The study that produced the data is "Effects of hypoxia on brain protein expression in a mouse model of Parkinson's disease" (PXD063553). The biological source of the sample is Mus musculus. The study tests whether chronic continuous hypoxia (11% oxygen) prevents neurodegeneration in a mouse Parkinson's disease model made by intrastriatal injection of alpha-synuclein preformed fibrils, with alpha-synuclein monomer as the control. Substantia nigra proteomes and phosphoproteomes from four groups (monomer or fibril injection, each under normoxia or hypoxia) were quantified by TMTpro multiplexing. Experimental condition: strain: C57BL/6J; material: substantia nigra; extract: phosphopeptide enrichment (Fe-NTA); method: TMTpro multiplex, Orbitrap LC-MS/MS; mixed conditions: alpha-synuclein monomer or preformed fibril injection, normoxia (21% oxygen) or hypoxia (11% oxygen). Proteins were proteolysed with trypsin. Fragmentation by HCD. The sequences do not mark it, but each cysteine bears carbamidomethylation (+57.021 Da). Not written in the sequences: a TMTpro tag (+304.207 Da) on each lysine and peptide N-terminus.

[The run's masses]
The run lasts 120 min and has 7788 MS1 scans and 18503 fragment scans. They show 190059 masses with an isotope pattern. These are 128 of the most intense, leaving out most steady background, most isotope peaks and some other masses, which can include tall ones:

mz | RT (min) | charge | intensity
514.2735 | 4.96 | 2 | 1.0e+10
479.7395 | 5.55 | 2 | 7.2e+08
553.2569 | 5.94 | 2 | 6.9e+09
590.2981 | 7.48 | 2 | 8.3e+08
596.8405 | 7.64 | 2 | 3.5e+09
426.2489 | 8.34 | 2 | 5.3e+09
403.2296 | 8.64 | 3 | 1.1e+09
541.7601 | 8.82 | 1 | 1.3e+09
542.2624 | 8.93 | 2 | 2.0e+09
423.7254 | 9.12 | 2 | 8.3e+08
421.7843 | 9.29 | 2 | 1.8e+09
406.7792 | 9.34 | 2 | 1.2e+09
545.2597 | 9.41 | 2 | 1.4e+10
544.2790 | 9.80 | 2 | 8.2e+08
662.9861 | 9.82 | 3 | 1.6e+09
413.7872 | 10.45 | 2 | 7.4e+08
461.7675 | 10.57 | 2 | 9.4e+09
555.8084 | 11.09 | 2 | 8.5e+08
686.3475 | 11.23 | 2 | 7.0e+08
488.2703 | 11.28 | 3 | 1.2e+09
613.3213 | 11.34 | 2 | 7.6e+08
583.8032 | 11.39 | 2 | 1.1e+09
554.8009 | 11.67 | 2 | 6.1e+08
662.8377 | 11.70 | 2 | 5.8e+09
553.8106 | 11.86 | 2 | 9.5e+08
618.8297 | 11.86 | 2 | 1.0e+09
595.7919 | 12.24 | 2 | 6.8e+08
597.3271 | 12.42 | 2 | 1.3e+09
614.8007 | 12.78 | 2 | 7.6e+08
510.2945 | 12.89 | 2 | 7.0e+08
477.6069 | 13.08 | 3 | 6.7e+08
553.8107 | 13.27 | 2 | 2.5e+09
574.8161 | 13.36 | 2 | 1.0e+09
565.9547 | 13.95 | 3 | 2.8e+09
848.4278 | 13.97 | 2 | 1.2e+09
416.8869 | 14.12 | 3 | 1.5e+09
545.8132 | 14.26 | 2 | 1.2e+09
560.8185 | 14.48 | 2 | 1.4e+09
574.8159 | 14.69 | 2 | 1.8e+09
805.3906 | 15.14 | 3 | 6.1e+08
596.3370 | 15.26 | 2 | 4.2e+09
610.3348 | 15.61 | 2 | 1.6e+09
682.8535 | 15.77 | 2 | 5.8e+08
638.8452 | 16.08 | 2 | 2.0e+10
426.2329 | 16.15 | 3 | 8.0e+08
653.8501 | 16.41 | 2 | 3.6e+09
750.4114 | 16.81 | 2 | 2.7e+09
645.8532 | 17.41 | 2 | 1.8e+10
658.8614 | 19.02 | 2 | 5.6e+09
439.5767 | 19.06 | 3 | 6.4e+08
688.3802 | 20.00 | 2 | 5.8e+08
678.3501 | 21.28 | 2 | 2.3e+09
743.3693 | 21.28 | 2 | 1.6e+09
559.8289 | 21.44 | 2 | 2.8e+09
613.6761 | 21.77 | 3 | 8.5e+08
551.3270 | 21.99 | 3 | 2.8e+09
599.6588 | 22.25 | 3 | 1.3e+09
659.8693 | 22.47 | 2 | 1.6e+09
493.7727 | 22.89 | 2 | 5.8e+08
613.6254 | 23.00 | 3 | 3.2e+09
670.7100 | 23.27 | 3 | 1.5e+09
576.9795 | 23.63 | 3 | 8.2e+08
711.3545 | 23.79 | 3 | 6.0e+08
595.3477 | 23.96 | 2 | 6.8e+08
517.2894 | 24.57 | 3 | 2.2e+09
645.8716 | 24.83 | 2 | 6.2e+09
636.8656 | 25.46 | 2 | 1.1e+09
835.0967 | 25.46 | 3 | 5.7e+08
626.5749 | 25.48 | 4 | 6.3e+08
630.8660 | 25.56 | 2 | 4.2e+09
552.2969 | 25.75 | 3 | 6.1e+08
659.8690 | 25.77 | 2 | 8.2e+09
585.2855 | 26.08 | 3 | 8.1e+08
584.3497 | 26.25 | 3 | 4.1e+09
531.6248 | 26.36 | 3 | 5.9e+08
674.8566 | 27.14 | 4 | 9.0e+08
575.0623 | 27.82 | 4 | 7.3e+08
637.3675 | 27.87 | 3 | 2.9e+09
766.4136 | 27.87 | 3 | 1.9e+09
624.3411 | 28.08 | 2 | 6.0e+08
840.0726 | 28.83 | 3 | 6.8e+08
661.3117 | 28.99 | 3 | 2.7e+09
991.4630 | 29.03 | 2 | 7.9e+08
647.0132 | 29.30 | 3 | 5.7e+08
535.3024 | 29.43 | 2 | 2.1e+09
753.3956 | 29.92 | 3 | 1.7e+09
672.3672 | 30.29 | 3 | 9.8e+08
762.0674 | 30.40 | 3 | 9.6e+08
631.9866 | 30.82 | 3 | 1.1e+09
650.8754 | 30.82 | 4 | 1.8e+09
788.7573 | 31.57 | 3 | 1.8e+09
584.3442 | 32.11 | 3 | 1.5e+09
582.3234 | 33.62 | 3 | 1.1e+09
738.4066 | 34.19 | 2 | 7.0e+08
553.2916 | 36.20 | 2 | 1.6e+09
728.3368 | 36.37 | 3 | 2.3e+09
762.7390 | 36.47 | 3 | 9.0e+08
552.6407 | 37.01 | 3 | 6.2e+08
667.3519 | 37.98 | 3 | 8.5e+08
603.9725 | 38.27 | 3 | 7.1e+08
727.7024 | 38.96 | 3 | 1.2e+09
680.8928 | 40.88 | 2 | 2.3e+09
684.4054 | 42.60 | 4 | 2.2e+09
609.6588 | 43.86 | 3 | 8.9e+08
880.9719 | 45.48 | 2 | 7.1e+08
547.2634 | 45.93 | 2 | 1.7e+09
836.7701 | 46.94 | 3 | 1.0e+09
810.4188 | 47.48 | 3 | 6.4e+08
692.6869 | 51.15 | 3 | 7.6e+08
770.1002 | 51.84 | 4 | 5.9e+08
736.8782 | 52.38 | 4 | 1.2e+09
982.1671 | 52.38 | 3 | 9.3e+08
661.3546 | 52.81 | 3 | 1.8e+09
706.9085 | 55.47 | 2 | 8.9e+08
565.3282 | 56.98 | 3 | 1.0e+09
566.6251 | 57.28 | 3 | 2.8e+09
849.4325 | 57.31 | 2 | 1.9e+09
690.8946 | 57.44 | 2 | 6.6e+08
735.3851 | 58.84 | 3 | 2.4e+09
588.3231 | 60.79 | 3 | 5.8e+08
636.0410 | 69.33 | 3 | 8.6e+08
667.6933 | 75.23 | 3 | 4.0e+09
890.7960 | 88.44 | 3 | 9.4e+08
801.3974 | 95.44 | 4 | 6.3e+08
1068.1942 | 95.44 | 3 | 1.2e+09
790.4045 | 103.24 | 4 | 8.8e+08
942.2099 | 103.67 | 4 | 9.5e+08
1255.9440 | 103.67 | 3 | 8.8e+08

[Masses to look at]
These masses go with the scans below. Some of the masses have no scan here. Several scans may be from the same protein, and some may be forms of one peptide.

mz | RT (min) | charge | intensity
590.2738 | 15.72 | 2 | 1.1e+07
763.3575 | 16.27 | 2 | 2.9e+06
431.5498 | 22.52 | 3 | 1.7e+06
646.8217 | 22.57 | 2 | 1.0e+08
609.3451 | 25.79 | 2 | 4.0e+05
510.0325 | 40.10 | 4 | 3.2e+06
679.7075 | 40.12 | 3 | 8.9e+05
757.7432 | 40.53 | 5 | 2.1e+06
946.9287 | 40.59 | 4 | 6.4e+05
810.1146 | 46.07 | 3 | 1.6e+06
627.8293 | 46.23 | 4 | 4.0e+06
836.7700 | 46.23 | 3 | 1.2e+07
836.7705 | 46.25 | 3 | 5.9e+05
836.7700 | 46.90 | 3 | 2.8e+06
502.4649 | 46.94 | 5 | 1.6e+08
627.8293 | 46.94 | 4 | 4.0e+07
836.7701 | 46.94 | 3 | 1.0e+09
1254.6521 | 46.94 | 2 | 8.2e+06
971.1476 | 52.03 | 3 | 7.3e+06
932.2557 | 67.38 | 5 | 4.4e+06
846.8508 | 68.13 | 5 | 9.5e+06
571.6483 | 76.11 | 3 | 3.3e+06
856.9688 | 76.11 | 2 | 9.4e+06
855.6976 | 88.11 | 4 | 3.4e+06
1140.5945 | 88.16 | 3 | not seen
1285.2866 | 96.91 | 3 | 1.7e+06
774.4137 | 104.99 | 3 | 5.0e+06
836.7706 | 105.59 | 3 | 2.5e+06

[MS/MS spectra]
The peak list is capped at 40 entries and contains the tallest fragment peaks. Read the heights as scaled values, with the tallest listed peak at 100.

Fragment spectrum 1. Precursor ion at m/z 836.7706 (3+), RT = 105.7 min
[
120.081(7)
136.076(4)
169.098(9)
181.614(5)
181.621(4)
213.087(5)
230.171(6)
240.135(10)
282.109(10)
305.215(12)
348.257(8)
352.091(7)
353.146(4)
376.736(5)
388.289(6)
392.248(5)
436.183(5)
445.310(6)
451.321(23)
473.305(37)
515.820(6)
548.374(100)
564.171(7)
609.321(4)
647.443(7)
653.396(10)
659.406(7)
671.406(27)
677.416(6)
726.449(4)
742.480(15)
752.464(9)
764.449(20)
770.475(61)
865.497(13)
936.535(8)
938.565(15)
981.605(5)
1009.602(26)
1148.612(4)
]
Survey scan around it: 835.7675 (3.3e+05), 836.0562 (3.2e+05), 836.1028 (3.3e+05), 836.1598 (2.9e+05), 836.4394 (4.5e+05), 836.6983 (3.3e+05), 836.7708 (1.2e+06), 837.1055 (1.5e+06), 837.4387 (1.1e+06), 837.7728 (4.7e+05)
Rank 1: PAPTVPAAPSS(ph)PDATSEPK
Conf.: good
Next best: PAPTVPAAPS(ph)SPDATSEPK, speculative
These differ only in where the modification sits.
Ions assigned, assuming the first:
[
120.081(7) <none>
136.076(4) <none>
169.098(9) <internal AP>
181.614(5) <none>
181.621(4) <none>
213.087(5) <internal PD>
230.171(6) <none>
240.135(10) <internal PAA>
282.109(10) <none>
305.215(12) <whole tag>
348.257(8) <none>
352.091(7) <internal PSS(ph)>
353.146(4) <none>
376.736(5) <none>
388.289(6) <none>
392.248(5) <none>
436.183(5) <none>
445.310(6) <a2+>
451.321(23) <y1+>
473.305(37) <b2+>
515.820(6) <none>
548.374(100) <y2+>
564.171(7) <internal PSS(ph)PD>
609.321(4) <y9-H3PO4++>
647.443(7) <none>
653.396(10) <b4-H2O+>
659.406(7) <y3-H2O+>
671.406(27) <b4+>
677.416(6) <y3+>
726.449(4) <none>
742.480(15) <a5+>
752.464(9) <b5-H2O+>
764.449(20) <y4+>
770.475(61) <b5+>
865.497(13) <y5+>
936.535(8) <y6+>
938.565(15) <b7+>
981.605(5) <a8+>
1009.602(26) <b8+>
1148.612(4) <y8+>
]

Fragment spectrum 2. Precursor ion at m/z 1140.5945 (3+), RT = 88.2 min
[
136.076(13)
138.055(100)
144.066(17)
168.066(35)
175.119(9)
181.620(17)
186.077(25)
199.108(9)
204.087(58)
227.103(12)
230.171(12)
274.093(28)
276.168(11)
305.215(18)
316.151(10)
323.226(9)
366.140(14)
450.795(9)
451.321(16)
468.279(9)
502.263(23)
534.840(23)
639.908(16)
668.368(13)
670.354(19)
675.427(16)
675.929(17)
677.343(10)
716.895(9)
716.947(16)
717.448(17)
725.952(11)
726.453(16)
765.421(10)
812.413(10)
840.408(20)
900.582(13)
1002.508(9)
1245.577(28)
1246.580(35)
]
Rank 1: YKPAPLATLPSTLDPAEYDVS(ph)PETR
Conf.: good
Ions assigned:
[
136.076(13) <immonium Y>
138.055(100) <none>
144.066(17) <none>
168.066(35) <none>
175.119(9) <y1+>
181.620(17) <none>
186.077(25) <none>
199.108(9) <none>
204.087(58) <none>
227.103(12) <none>
230.171(12) <none>
274.093(28) <none>
276.168(11) <y2+>
305.215(18) <whole tag>
316.151(10) <none>
323.226(9) <none>
366.140(14) <none>
450.795(9) <b2++>
451.321(16) <none>
468.279(9) <b1+>
502.263(23) <y4+>
534.840(23) <b4++>
639.908(16) <b6++>
668.368(13) <none>
670.354(19) <y6-H3PO4+>
675.427(16) <b7++>
675.929(17) <b7++ 13C>
677.343(10) <none>
716.895(9) <none>
716.947(16) <b8-H2O++>
717.448(17) <b8-H2O++ 13C>
725.952(11) <b8++>
726.453(16) <b8++ 13C>
765.421(10) <none>
812.413(10) <none>
840.408(20) <none>
900.582(13) <b2+>
1002.508(9) <none>
1245.577(28) <y11-H3PO4+>
1246.580(35) <y11-H3PO4+ 13C>
]

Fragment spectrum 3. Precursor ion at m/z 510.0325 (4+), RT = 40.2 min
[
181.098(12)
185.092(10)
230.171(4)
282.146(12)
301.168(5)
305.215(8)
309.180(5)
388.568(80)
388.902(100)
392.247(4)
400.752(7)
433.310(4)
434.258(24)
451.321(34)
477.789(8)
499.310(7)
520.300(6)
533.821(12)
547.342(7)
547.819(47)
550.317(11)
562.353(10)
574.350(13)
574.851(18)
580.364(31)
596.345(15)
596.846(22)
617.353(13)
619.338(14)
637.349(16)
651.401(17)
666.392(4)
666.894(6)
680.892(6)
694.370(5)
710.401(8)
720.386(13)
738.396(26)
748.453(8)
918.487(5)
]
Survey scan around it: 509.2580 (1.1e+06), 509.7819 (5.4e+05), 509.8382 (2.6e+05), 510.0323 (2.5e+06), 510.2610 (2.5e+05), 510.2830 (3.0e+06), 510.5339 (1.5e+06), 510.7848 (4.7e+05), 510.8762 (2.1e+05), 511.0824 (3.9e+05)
Rank 1: ELPRPGAS(ph)PPAEK
Conf.: firm
Ions assigned:
[
181.098(12) <none>
185.092(10) <none>
230.171(4) <none>
282.146(12) <none>
301.168(5) <none>
305.215(8) <whole tag>
309.180(5) <none>
388.568(80) <none>
388.902(100) <none>
392.247(4) <none>
400.752(7) <b4++>
433.310(4) <y1-H2O+>
434.258(24) <b1+>
451.321(34) <y1+>
477.789(8) <b6++>
499.310(7) <none>
520.300(6) <none>
533.821(12) <none>
547.342(7) <b2+>
547.819(47) <b8-H3PO4++>
550.317(11) <none>
562.353(10) <y2-H2O+>
574.350(13) <none>
574.851(18) <none>
580.364(31) <y2+>
596.345(15) <b9-H3PO4++>
596.846(22) <b9-H3PO4++ 13C>
617.353(13) <none>
619.338(14) <none>
637.349(16) <none>
651.401(17) <y3+>
666.392(4) <none>
666.894(6) <none>
680.892(6) <none>
694.370(5) <none>
710.401(8) <none>
720.386(13) <none>
738.396(26) <none>
748.453(8) <y4+>
918.487(5) <none>
]

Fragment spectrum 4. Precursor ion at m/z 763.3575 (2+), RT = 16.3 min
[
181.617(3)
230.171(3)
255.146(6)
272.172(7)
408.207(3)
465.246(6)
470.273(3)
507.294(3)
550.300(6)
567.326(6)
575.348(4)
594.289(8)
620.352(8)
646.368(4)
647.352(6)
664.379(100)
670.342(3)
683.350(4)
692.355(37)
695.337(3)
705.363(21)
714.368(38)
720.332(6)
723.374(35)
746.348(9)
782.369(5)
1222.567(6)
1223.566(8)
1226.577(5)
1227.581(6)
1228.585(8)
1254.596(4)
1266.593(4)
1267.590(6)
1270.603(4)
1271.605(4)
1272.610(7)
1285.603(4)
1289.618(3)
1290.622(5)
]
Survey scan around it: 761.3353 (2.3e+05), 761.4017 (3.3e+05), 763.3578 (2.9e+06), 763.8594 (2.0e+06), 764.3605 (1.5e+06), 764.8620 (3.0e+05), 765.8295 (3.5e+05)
Rank 1: CETS(ph)PPPTPR
Conf.: firm
Ions assigned:
[
181.617(3) <none>
230.171(3) <none>
255.146(6) <y2-NH3+>
272.172(7) <y2+>
408.207(3) <none>
465.246(6) <b1+>
470.273(3) <y4+>
507.294(3) <none>
550.300(6) <y5-NH3+>
567.326(6) <y5+>
575.348(4) <none>
594.289(8) <b2+>
620.352(8) <none>
646.368(4) <y6-H2O+>
647.352(6) <y6-NH3+>
664.379(100) <y6+>
670.342(3) <none>
683.350(4) <none>
692.355(37) <none>
695.337(3) <b3+>
705.363(21) <none>
714.368(38) <parent-H3PO4++>
720.332(6) <none>
723.374(35) <none>
746.348(9) <none>
782.369(5) <none>
1222.567(6) <none>
1223.566(8) <none>
1226.577(5) <none>
1227.581(6) <none>
1228.585(8) <none>
1254.596(4) <none>
1266.593(4) <none>
1267.590(6) <none>
1270.603(4) <none>
1271.605(4) <none>
1272.610(7) <none>
1285.603(4) <none>
1289.618(3) <none>
1290.622(5) <none>
]

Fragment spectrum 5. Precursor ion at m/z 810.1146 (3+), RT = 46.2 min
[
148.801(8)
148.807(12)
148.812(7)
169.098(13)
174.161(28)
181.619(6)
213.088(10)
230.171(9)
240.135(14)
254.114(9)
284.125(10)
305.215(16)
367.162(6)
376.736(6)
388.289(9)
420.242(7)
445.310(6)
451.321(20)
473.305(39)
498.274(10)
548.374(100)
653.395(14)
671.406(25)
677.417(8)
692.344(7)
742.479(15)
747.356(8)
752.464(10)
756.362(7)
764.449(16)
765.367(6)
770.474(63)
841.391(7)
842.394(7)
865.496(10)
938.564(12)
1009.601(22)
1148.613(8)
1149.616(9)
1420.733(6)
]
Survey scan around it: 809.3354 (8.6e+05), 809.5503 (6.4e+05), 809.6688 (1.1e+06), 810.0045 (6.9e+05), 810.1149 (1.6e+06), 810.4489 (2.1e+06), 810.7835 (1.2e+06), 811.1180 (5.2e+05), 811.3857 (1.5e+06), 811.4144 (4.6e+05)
Compared with scan 1, this peptide measures about 79.97 Da lighter. The peaks in common include that scan's b7+, b8+, y1+, y2+, y3+, y4+, y5+ and y8+.
Rank 1: PAPTVPAAPSSPDATSEPK
Conf.: firm
Ions assigned:
[
148.801(8) <none>
148.807(12) <none>
148.812(7) <none>
169.098(13) <internal AP>
174.161(28) <none>
181.619(6) <none>
213.088(10) <internal PD>
230.171(9) <none>
240.135(14) <internal PAA>
254.114(9) <none>
284.125(10) <internal PDA>
305.215(16) <whole tag>
367.162(6) <none>
376.736(6) <none>
388.289(9) <none>
420.242(7) <none>
445.310(6) <a2+>
451.321(20) <y1+>
473.305(39) <b2+>
498.274(10) <none>
548.374(100) <y2+>
653.395(14) <b4-H2O+>
671.406(25) <b4+>
677.417(8) <y3+>
692.344(7) <none>
742.479(15) <a5+>
747.356(8) <none>
752.464(10) <b5-H2O+>
756.362(7) <none>
764.449(16) <y4+>
765.367(6) <none>
770.474(63) <b5+>
841.391(7) <none>
842.394(7) <none>
865.496(10) <y5+>
938.564(12) <b7+>
1009.601(22) <b8+>
1148.613(8) <y8+>
1149.616(9) <y8+ 13C>
1420.733(6) <none>
]

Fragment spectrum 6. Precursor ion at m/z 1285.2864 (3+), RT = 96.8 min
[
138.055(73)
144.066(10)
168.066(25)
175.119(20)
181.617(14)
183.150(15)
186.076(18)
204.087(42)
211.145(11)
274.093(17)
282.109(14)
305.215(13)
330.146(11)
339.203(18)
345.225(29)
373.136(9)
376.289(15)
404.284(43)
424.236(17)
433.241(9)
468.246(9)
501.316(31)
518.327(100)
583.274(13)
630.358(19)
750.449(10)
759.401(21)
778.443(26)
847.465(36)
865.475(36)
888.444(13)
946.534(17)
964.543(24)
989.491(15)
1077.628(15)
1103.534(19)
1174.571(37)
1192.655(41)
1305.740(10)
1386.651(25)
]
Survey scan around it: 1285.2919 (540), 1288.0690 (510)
Rank 1: VNPYSVIDITPLQEDQPSS(ph)PDANTEEEGVGLR
Conf.: tentative
Next best: VNPYSVIDIT(ph)PLQEDQPSSPDANTEEEGVGLR, speculative; VNPYSVIDITPLQEDQPS(ph)SPDANTEEEGVGLR, speculative
These differ only in where the modification sits.
Ions assigned, assuming the first:
[
138.055(73) <none>
144.066(10) <none>
168.066(25) <none>
175.119(20) <y1+>
181.617(14) <none>
183.150(15) <internal PL-CO>
186.076(18) <none>
204.087(42) <none>
211.145(11) <internal PL>
274.093(17) <none>
282.109(14) <none>
305.215(13) <whole tag>
330.146(11) <none>
339.203(18) <internal PLQ>
345.225(29) <y3+>
373.136(9) <internal QED>
376.289(15) <a1+>
404.284(43) <b1+>
424.236(17) <none>
433.241(9) <none>
468.246(9) <internal PLQE>
501.316(31) <y5+>
518.327(100) <b2+>
583.274(13) <internal PLQED>
630.358(19) <y6+>
750.449(10) <a4+>
759.401(21) <y7+>
778.443(26) <b4+>
847.465(36) <b5-H2O+>
865.475(36) <b5+>
888.444(13) <y8+>
946.534(17) <b6-H2O+>
964.543(24) <b6+>
989.491(15) <y9+>
1077.628(15) <b7+>
1103.534(19) <y10+>
1174.571(37) <y11+>
1192.655(41) <b8+>
1305.740(10) <b9+>
1386.651(25) <y13+>
]

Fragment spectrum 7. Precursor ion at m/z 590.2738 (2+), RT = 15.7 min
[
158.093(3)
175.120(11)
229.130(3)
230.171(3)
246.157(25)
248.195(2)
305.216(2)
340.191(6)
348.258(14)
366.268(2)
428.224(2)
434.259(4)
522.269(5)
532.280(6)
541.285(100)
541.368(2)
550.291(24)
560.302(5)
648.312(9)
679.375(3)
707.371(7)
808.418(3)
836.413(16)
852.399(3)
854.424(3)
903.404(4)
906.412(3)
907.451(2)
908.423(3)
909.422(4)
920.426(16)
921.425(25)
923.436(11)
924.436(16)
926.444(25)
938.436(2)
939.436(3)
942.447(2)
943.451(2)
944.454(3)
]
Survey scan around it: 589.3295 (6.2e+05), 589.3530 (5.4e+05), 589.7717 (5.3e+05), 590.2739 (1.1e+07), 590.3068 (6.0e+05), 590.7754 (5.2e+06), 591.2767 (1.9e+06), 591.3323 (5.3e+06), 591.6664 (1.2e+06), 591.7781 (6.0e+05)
Rank 1: EGS(ph)FEAR
Conf.: firm
Ions assigned:
[
158.093(3) <y1-NH3+>
175.120(11) <y1+>
229.130(3) <y2-NH3+>
230.171(3) <none>
246.157(25) <y2+>
248.195(2) <none>
305.216(2) <whole tag>
340.191(6) <none>
348.258(14) <none>
366.268(2) <none>
428.224(2) <none>
434.259(4) <b1+>
522.269(5) <y4+>
532.280(6) <none>
541.285(100) <parent-H3PO4++>
541.368(2) <none>
550.291(24) <none>
560.302(5) <b3-H3PO4+>
648.312(9) <y6-H3PO4+>
679.375(3) <none>
707.371(7) <b4-H3PO4+>
808.418(3) <none>
836.413(16) <b5-H3PO4+>
852.399(3) <none>
854.424(3) <none>
903.404(4) <none>
906.412(3) <none>
907.451(2) <b6-H3PO4+>
908.423(3) <none>
909.422(4) <none>
920.426(16) <none>
921.425(25) <none>
923.436(11) <none>
924.436(16) <none>
926.444(25) <none>
938.436(2) <none>
939.436(3) <none>
942.447(2) <none>
943.451(2) <none>
944.454(3) <none>
]

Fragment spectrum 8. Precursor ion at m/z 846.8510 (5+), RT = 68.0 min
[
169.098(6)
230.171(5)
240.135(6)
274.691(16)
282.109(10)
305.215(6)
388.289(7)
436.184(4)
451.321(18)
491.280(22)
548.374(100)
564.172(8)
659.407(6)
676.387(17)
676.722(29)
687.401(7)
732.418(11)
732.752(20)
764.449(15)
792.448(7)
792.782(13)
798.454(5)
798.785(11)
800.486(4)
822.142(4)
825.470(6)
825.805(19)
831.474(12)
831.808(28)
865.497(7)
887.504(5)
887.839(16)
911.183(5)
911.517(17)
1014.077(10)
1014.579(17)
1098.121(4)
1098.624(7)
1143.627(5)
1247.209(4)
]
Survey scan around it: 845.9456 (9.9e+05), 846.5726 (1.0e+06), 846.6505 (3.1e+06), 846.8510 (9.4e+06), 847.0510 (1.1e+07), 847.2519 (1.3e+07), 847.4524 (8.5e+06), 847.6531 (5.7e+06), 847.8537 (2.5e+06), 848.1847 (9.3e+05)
Rank 1: ADPVLLNN(deam)HSNLKPAPTVPAAPS(ph)SPDATSEPK via the M+1 peak
Conf.: speculative
Next best: ADPVLLN(deam)NHSNLKPAPTVPAAPS(ph)SPDATSEPK via the M+1 peak, speculative; ADPVLLNNHSN(deam)LKPAPTVPAAPS(ph)SPDATSEPK via the M+1 peak, speculative; ADPVLLNNHSNLKPAPTVPAAPSS(ph)PDATSEPK via the M+2 peak, speculative
Ions assigned, assuming the first:
[
169.098(6) <none>
230.171(5) <none>
240.135(6) <internal PAA>
274.691(16) <y2++>
282.109(10) <none>
305.215(6) <whole tag>
388.289(7) <none>
436.184(4) <none>
451.321(18) <y1+>
491.280(22) <b2+>
548.374(100) <y2+>
564.172(8) <internal PS(ph)SPD>
659.407(6) <y3-H2O+>
676.387(17) <none>
676.722(29) <none>
687.401(7) <b4+>
732.418(11) <none>
732.752(20) <none>
764.449(15) <y4+>
792.448(7) <none>
792.782(13) <none>
798.454(5) <none>
798.785(11) <none>
800.486(4) <b5+>
822.142(4) <none>
825.470(6) <none>
825.805(19) <none>
831.474(12) <none>
831.808(28) <none>
865.497(7) <y5+>
887.504(5) <none>
887.839(16) <none>
911.183(5) <none>
911.517(17) <none>
1014.077(10) <none>
1014.579(17) <none>
1098.121(4) <none>
1098.624(7) <none>
1143.627(5) <none>
1247.209(4) <none>
]

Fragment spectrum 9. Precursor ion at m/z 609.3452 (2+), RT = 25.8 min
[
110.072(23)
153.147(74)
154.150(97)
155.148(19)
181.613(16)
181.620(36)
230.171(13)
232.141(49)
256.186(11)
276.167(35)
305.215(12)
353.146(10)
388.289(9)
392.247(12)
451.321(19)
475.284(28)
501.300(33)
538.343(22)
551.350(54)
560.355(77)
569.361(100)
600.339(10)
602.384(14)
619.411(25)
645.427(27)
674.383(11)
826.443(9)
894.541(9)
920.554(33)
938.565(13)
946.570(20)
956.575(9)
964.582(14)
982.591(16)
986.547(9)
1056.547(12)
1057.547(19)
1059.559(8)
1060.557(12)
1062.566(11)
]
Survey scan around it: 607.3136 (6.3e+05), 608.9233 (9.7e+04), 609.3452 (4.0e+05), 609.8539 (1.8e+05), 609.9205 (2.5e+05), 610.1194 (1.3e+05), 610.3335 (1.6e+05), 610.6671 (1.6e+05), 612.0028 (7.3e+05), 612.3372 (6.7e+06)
Rank 1: no confident match

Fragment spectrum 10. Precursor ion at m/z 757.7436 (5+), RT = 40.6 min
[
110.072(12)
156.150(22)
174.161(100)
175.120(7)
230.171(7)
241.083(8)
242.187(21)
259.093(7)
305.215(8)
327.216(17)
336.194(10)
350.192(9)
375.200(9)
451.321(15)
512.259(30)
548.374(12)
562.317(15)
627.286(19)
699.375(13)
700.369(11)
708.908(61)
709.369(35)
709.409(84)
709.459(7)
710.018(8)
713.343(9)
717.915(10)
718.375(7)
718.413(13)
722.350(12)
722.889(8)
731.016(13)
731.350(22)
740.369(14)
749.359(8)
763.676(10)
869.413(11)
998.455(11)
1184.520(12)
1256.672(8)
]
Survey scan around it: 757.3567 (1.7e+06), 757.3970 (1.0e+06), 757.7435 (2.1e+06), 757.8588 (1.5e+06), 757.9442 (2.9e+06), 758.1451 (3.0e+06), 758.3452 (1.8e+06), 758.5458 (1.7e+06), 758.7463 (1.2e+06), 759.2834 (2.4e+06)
Rank 1: EAGHGPGKDEM(ox)T(ph)DEELAEGEEEIDHAER
Conf.: good
Ions assigned:
[
110.072(12) <immonium H>
156.150(22) <none>
174.161(100) <none>
175.120(7) <y1+>
230.171(7) <none>
241.083(8) <none>
242.187(21) <none>
259.093(7) <none>
305.215(8) <whole tag>
327.216(17) <none>
336.194(10) <none>
350.192(9) <b4++>
375.200(9) <y3+>
451.321(15) <none>
512.259(30) <y4+>
548.374(12) <none>
562.317(15) <b3+>
627.286(19) <y5+>
699.375(13) <b4+>
700.369(11) <none>
708.908(61) <none>
709.369(35) <none>
709.409(84) <none>
709.459(7) <none>
710.018(8) <none>
713.343(9) <none>
717.915(10) <none>
718.375(7) <none>
718.413(13) <none>
722.350(12) <none>
722.889(8) <none>
731.016(13) <none>
731.350(22) <none>
740.369(14) <y6+>
749.359(8) <none>
763.676(10) <none>
869.413(11) <y7+>
998.455(11) <y8+>
1184.520(12) <y10+>
1256.672(8) <none>
]

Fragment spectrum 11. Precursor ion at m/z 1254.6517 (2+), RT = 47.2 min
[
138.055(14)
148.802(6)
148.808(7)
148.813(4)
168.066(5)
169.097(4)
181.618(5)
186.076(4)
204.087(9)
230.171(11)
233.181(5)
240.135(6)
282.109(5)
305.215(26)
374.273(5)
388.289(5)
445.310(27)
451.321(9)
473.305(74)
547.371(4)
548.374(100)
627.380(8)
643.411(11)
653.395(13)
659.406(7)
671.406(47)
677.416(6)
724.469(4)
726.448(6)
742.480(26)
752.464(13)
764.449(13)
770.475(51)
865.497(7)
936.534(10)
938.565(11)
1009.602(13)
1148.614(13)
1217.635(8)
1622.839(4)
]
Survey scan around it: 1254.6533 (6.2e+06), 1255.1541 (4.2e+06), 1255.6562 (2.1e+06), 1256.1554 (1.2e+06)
Same neutral mass as scan 1, in a different charge state, but 58 min earlier. The peaks in common include scan 1's b8+, y1+, y2+, y3+, y4+, y5+, y6+ and y8+.
Rank 1: PAPTVPAAPSS(ph)PDATSEPK
Conf.: good
Next best: PAPTVPAAPS(ph)SPDATSEPK, speculative
These differ only in where the modification sits.
Ions assigned, assuming the first:
[
138.055(14) <none>
148.802(6) <none>
148.808(7) <none>
148.813(4) <none>
168.066(5) <none>
169.097(4) <internal AP>
181.618(5) <none>
186.076(4) <none>
204.087(9) <none>
230.171(11) <none>
233.181(5) <none>
240.135(6) <internal PAA>
282.109(5) <none>
305.215(26) <whole tag>
374.273(5) <a1+>
388.289(5) <none>
445.310(27) <a2+>
451.321(9) <y1+>
473.305(74) <b2+>
547.371(4) <none>
548.374(100) <y2+>
627.380(8) <none>
643.411(11) <a4+>
653.395(13) <b4-H2O+>
659.406(7) <y3-H2O+>
671.406(47) <b4+>
677.416(6) <y3+>
724.469(4) <none>
726.448(6) <none>
742.480(26) <a5+>
752.464(13) <b5-H2O+>
764.449(13) <y4+>
770.475(51) <b5+>
865.497(7) <y5+>
936.534(10) <y6+>
938.565(11) <b7+>
1009.602(13) <b8+>
1148.614(13) <y8+>
1217.635(8) <y9-H3PO4+>
1622.839(4) <none>
]

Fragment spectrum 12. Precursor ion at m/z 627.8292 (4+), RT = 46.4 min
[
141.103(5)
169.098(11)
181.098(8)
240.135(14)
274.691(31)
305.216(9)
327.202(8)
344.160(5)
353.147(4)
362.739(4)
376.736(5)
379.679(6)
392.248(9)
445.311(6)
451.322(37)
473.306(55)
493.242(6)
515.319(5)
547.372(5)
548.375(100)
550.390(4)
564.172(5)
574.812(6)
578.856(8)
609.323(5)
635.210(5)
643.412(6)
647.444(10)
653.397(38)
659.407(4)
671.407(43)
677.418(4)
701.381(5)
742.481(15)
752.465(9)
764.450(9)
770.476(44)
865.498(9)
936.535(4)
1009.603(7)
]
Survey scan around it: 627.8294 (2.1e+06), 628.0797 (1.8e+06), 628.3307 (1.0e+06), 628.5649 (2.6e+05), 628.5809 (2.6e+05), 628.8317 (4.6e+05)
The same neutral mass as scan 11, in a different charge state. Shared peaks include scan 11's b5+, b8+, y1+, y2+, y3+, y4+, y5+ and y6+.
Rank 1: PAPTVPAAPSS(ph)PDATSEPK
Conf.: good
Next best: PAPTVPAAPS(ph)SPDATSEPK, speculative
These differ only in where the modification sits.
Ions assigned, assuming the first:
[
141.103(5) <internal AP-CO>
169.098(11) <internal AP>
181.098(8) <none>
240.135(14) <internal PAA>
274.691(31) <y2++>
305.216(9) <whole tag>
327.202(8) <none>
344.160(5) <none>
353.147(4) <none>
362.739(4) <none>
376.736(5) <none>
379.679(6) <none>
392.248(9) <none>
445.311(6) <a2+>
451.322(37) <y1+>
473.306(55) <b2+>
493.242(6) <none>
515.319(5) <none>
547.372(5) <none>
548.375(100) <y2+>
550.390(4) <none>
564.172(5) <internal PSS(ph)PD>
574.812(6) <y8++>
578.856(8) <none>
609.323(5) <y9-H3PO4++>
635.210(5) <internal PSS(ph)PDA>
643.412(6) <a4+>
647.444(10) <none>
653.397(38) <b4-H2O+>
659.407(4) <y3-H2O+>
671.407(43) <b4+>
677.418(4) <y3+>
701.381(5) <none>
742.481(15) <a5+>
752.465(9) <b5-H2O+>
764.450(9) <y4+>
770.476(44) <b5+>
865.498(9) <y5+>
936.535(4) <y6+>
1009.603(7) <b8+>
]

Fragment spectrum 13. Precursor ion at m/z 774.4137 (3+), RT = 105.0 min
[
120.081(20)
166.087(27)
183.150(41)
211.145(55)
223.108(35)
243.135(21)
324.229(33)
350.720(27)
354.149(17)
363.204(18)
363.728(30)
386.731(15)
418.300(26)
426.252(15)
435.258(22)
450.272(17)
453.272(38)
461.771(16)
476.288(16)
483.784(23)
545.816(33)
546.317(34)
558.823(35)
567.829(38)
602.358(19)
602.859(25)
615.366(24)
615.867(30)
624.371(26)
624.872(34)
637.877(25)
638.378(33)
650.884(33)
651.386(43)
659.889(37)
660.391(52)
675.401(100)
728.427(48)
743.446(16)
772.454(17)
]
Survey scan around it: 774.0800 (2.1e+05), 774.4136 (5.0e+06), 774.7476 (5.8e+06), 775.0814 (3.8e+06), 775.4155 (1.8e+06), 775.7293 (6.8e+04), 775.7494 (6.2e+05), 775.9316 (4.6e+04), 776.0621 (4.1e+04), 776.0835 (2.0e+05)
Rank 1: LSTS(ph)PPPPAIAVPLLEMGF
Conf.: fair
Next best: LST(ph)SPPPPAIAVPLLEMGF, speculative
These differ only in where the modification sits.
Ions assigned, assuming the first:
[
120.081(20) <immonium F>
166.087(27) <y1+>
183.150(41) <none>
211.145(55) <none>
223.108(35) <y2+>
243.135(21) <none>
324.229(33) <none>
350.720(27) <none>
354.149(17) <y3+>
363.204(18) <none>
363.728(30) <none>
386.731(15) <none>
418.300(26) <b1+>
426.252(15) <none>
435.258(22) <none>
450.272(17) <none>
453.272(38) <none>
461.771(16) <none>
476.288(16) <none>
483.784(23) <none>
545.816(33) <none>
546.317(34) <none>
558.823(35) <none>
567.829(38) <none>
602.358(19) <none>
602.859(25) <none>
615.366(24) <none>
615.867(30) <none>
624.371(26) <none>
624.872(34) <none>
637.877(25) <none>
638.378(33) <none>
650.884(33) <none>
651.386(43) <none>
659.889(37) <none>
660.391(52) <none>
675.401(100) <b4-H3PO4+>
728.427(48) <none>
743.446(16) <none>
772.454(17) <b5-H3PO4+>
]

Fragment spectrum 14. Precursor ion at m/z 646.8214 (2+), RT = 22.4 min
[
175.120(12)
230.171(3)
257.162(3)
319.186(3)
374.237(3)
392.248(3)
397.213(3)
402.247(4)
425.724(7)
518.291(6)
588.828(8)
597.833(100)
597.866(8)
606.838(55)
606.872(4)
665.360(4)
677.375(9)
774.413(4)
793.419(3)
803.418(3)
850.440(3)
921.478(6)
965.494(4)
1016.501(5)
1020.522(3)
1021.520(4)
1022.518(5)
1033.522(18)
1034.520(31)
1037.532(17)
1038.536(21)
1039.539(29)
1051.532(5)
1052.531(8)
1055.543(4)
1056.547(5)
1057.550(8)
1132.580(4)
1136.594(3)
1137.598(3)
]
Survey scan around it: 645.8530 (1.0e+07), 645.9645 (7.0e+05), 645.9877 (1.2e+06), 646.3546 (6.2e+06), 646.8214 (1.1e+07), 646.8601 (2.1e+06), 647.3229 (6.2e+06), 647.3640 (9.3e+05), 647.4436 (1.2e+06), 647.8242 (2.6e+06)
Rank 1: SGS(ph)FQGAVR
Conf.: good
Next best: S(ph)GSFQGAVR, speculative
These differ only in where the modification sits.
Ions assigned, assuming the first:
[
175.120(12) <y1+>
230.171(3) <none>
257.162(3) <y2-NH3+>
319.186(3) <none>
374.237(3) <none>
392.248(3) <b1+>
397.213(3) <none>
402.247(4) <y4+>
425.724(7) <none>
518.291(6) <b3-H3PO4+>
588.828(8) <none>
597.833(100) <parent-H3PO4++>
597.866(8) <none>
606.838(55) <none>
606.872(4) <none>
665.360(4) <b4-H3PO4+>
677.375(9) <y6+>
774.413(4) <none>
793.419(3) <b5-H3PO4+>
803.418(3) <y8-H3PO4+>
850.440(3) <b6-H3PO4+>
921.478(6) <b7-H3PO4+>
965.494(4) <none>
1016.501(5) <none>
1020.522(3) <none>
1021.520(4) <none>
1022.518(5) <none>
1033.522(18) <none>
1034.520(31) <none>
1037.532(17) <none>
1038.536(21) <none>
1039.539(29) <none>
1051.532(5) <none>
1052.531(8) <none>
1055.543(4) <none>
1056.547(5) <none>
1057.550(8) <none>
1132.580(4) <none>
1136.594(3) <none>
1137.598(3) <none>
]

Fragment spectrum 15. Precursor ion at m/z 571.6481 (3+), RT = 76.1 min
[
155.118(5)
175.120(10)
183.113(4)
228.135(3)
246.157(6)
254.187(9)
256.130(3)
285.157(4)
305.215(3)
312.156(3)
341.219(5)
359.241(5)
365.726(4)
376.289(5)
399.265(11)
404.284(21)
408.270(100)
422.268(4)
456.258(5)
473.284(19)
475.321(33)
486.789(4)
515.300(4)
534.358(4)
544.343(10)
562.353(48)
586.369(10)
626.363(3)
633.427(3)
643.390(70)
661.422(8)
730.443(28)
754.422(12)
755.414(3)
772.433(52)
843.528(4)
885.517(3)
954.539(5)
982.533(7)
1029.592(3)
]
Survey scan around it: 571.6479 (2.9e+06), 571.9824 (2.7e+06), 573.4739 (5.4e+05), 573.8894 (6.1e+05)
Rank 1: VASVS(ph)LEGLNLAR
Conf.: firm
Ions assigned:
[
155.118(5) <none>
175.120(10) <y1+>
183.113(4) <none>
228.135(3) <internal LN>
246.157(6) <y2+>
254.187(9) <none>
256.130(3) <none>
285.157(4) <internal GLN>
305.215(3) <whole tag>
312.156(3) <none>
341.219(5) <internal LNL>
359.241(5) <y3+>
365.726(4) <none>
376.289(5) <a1+>
399.265(11) <none>
404.284(21) <b1+>
408.270(100) <none>
422.268(4) <none>
456.258(5) <y4-NH3+>
473.284(19) <y4+>
475.321(33) <b2+>
486.789(4) <none>
515.300(4) <none>
534.358(4) <a3+>
544.343(10) <b3-H2O+>
562.353(48) <b3+>
586.369(10) <y5+>
626.363(3) <y6-NH3+>
633.427(3) <a4+>
643.390(70) <y6+>
661.422(8) <b4+>
730.443(28) <b5-H3PO4+>
754.422(12) <y7-H2O+>
755.414(3) <y7-NH3+>
772.433(52) <y7+>
843.528(4) <b6-H3PO4+>
885.517(3) <y8+>
954.539(5) <y9-H3PO4+>
982.533(7) <none>
1029.592(3) <b8-H3PO4+>
]

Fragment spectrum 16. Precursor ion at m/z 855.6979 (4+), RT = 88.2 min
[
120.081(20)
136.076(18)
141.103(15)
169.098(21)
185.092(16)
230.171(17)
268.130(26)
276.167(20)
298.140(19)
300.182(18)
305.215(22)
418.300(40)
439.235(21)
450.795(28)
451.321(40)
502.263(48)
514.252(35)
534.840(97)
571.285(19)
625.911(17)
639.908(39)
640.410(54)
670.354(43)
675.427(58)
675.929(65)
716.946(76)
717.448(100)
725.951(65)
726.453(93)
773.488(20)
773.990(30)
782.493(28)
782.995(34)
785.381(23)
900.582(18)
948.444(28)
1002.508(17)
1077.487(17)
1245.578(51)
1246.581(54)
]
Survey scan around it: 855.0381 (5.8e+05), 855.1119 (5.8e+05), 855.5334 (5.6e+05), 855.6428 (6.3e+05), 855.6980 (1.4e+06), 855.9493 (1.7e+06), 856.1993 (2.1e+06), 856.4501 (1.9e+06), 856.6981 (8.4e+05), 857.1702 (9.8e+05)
Same neutral mass as scan 2, in a different charge state and at about the same time. Recurring here: that scan's b2+, b2++, b4++, b6++, b7++, b8++, y2+ and y4+.
Rank 1: YKPAPLATLPSTLDPAEYDVS(ph)PETR
Conf.: firm
Ions assigned:
[
120.081(20) <none>
136.076(18) <immonium Y>
141.103(15) <internal PA-CO>
169.098(21) <internal PA>
185.092(16) <internal PS>
230.171(17) <none>
268.130(26) <none>
276.167(20) <y2+>
298.140(19) <internal PAE>
300.182(18) <none>
305.215(22) <whole tag>
418.300(40) <none>
439.235(21) <none>
450.795(28) <b2++>
451.321(40) <none>
502.263(48) <y4+>
514.252(35) <internal PSTLD>
534.840(97) <b4++>
571.285(19) <y5-H3PO4+>
625.911(17) <none>
639.908(39) <b6++>
640.410(54) <b6++ 13C>
670.354(43) <y6-H3PO4+>
675.427(58) <b7++>
675.929(65) <b7++ 13C>
716.946(76) <b8-H2O++>
717.448(100) <b8-H2O++ 13C>
725.951(65) <b8++>
726.453(93) <b8++ 13C>
773.488(20) <b9-H2O++>
773.990(30) <b9-H2O++ 13C>
782.493(28) <b9++>
782.995(34) <b9++ 13C>
785.381(23) <y7-H3PO4+>
900.582(18) <b2+>
948.444(28) <y8-H3PO4+>
1002.508(17) <none>
1077.487(17) <y9-H3PO4+>
1245.578(51) <y11-H3PO4+>
1246.581(54) <y11-H3PO4+ 13C>
]

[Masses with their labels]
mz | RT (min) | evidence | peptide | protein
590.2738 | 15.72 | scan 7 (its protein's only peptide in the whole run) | EGS(ph)FEAR | Plcg1 (rests on one peptide)
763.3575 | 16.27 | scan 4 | CETS(ph)PPPTPR | Ppfia2
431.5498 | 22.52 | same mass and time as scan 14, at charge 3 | SGS(ph)FQGAVR (site uncertain) | Atp2b3
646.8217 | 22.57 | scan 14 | SGS(ph)FQGAVR (site uncertain) | Atp2b3
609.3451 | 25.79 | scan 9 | not assigned | -
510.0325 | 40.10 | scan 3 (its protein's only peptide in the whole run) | ELPRPGAS(ph)PPAEK | Gch1 (rests on one peptide)
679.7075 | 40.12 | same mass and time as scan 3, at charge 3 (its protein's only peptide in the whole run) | ELPRPGAS(ph)PPAEK | Gch1 (rests on one peptide)
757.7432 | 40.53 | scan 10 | EAGHGPGKDEM(ox)T(ph)DEELAEGEEEIDHAER | Atp2b3
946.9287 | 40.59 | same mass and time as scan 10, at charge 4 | EAGHGPGKDEM(ox)T(ph)DEELAEGEEEIDHAER | Atp2b3
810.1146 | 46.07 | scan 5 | PAPTVPAAPSSPDATSEPK | Cend1
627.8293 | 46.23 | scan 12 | PAPTVPAAPSS(ph)PDATSEPK (site uncertain) | Cend1
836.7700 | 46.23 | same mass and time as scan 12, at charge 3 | PAPTVPAAPSS(ph)PDATSEPK (site uncertain) | Cend1
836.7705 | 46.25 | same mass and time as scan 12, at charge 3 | PAPTVPAAPSS(ph)PDATSEPK (site uncertain) | Cend1
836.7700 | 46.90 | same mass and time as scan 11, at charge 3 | PAPTVPAAPSS(ph)PDATSEPK (site uncertain) | Cend1
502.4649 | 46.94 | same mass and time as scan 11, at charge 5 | PAPTVPAAPSS(ph)PDATSEPK (site uncertain) | Cend1
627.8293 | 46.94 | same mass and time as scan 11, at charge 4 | PAPTVPAAPSS(ph)PDATSEPK (site uncertain) | Cend1
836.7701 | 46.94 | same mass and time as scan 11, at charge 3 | PAPTVPAAPSS(ph)PDATSEPK (site uncertain) | Cend1
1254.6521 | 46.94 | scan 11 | PAPTVPAAPSS(ph)PDATSEPK (site uncertain) | Cend1
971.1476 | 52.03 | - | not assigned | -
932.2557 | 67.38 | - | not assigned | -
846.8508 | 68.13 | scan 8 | ADPVLLNN(deam)HSNLKPAPTVPAAPS(ph)SPDATSEPK via the M+1 peak (only a guess) | Cend1, if the peptide is right
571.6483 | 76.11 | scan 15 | VASVS(ph)LEGLNLAR | Ppfia2
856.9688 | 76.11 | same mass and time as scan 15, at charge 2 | VASVS(ph)LEGLNLAR | Ppfia2
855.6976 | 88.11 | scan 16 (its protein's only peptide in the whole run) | YKPAPLATLPSTLDPAEYDVS(ph)PETR | Ndufb4 (rests on one peptide)
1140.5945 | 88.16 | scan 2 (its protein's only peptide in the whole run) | YKPAPLATLPSTLDPAEYDVS(ph)PETR | Ndufb4 (rests on one peptide)
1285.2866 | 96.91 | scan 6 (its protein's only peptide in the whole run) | VNPYSVIDITPLQEDQPSS(ph)PDANTEEEGVGLR (site uncertain) | Arhgef10 (rests on one peptide)
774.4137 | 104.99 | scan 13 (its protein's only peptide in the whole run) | LSTS(ph)PPPPAIAVPLLEMGF (site uncertain) | Herc1 (rests on one peptide)
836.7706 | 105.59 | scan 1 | PAPTVPAAPSS(ph)PDATSEPK (site uncertain) | Cend1

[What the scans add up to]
- Scans 4 and 15: 2 peptides of Liprin-alpha-2 (Ppfia2, Q8BSS9). These scans cover residues 685-697 and 771-780 of its 1257 residues.
- Scans 10 and 14: 2 peptides of Calcium-transporting ATPase (Atp2b3, A2ALL9). These scans cover residues 1068-1095 and 1124-1132 of its 1173 residues.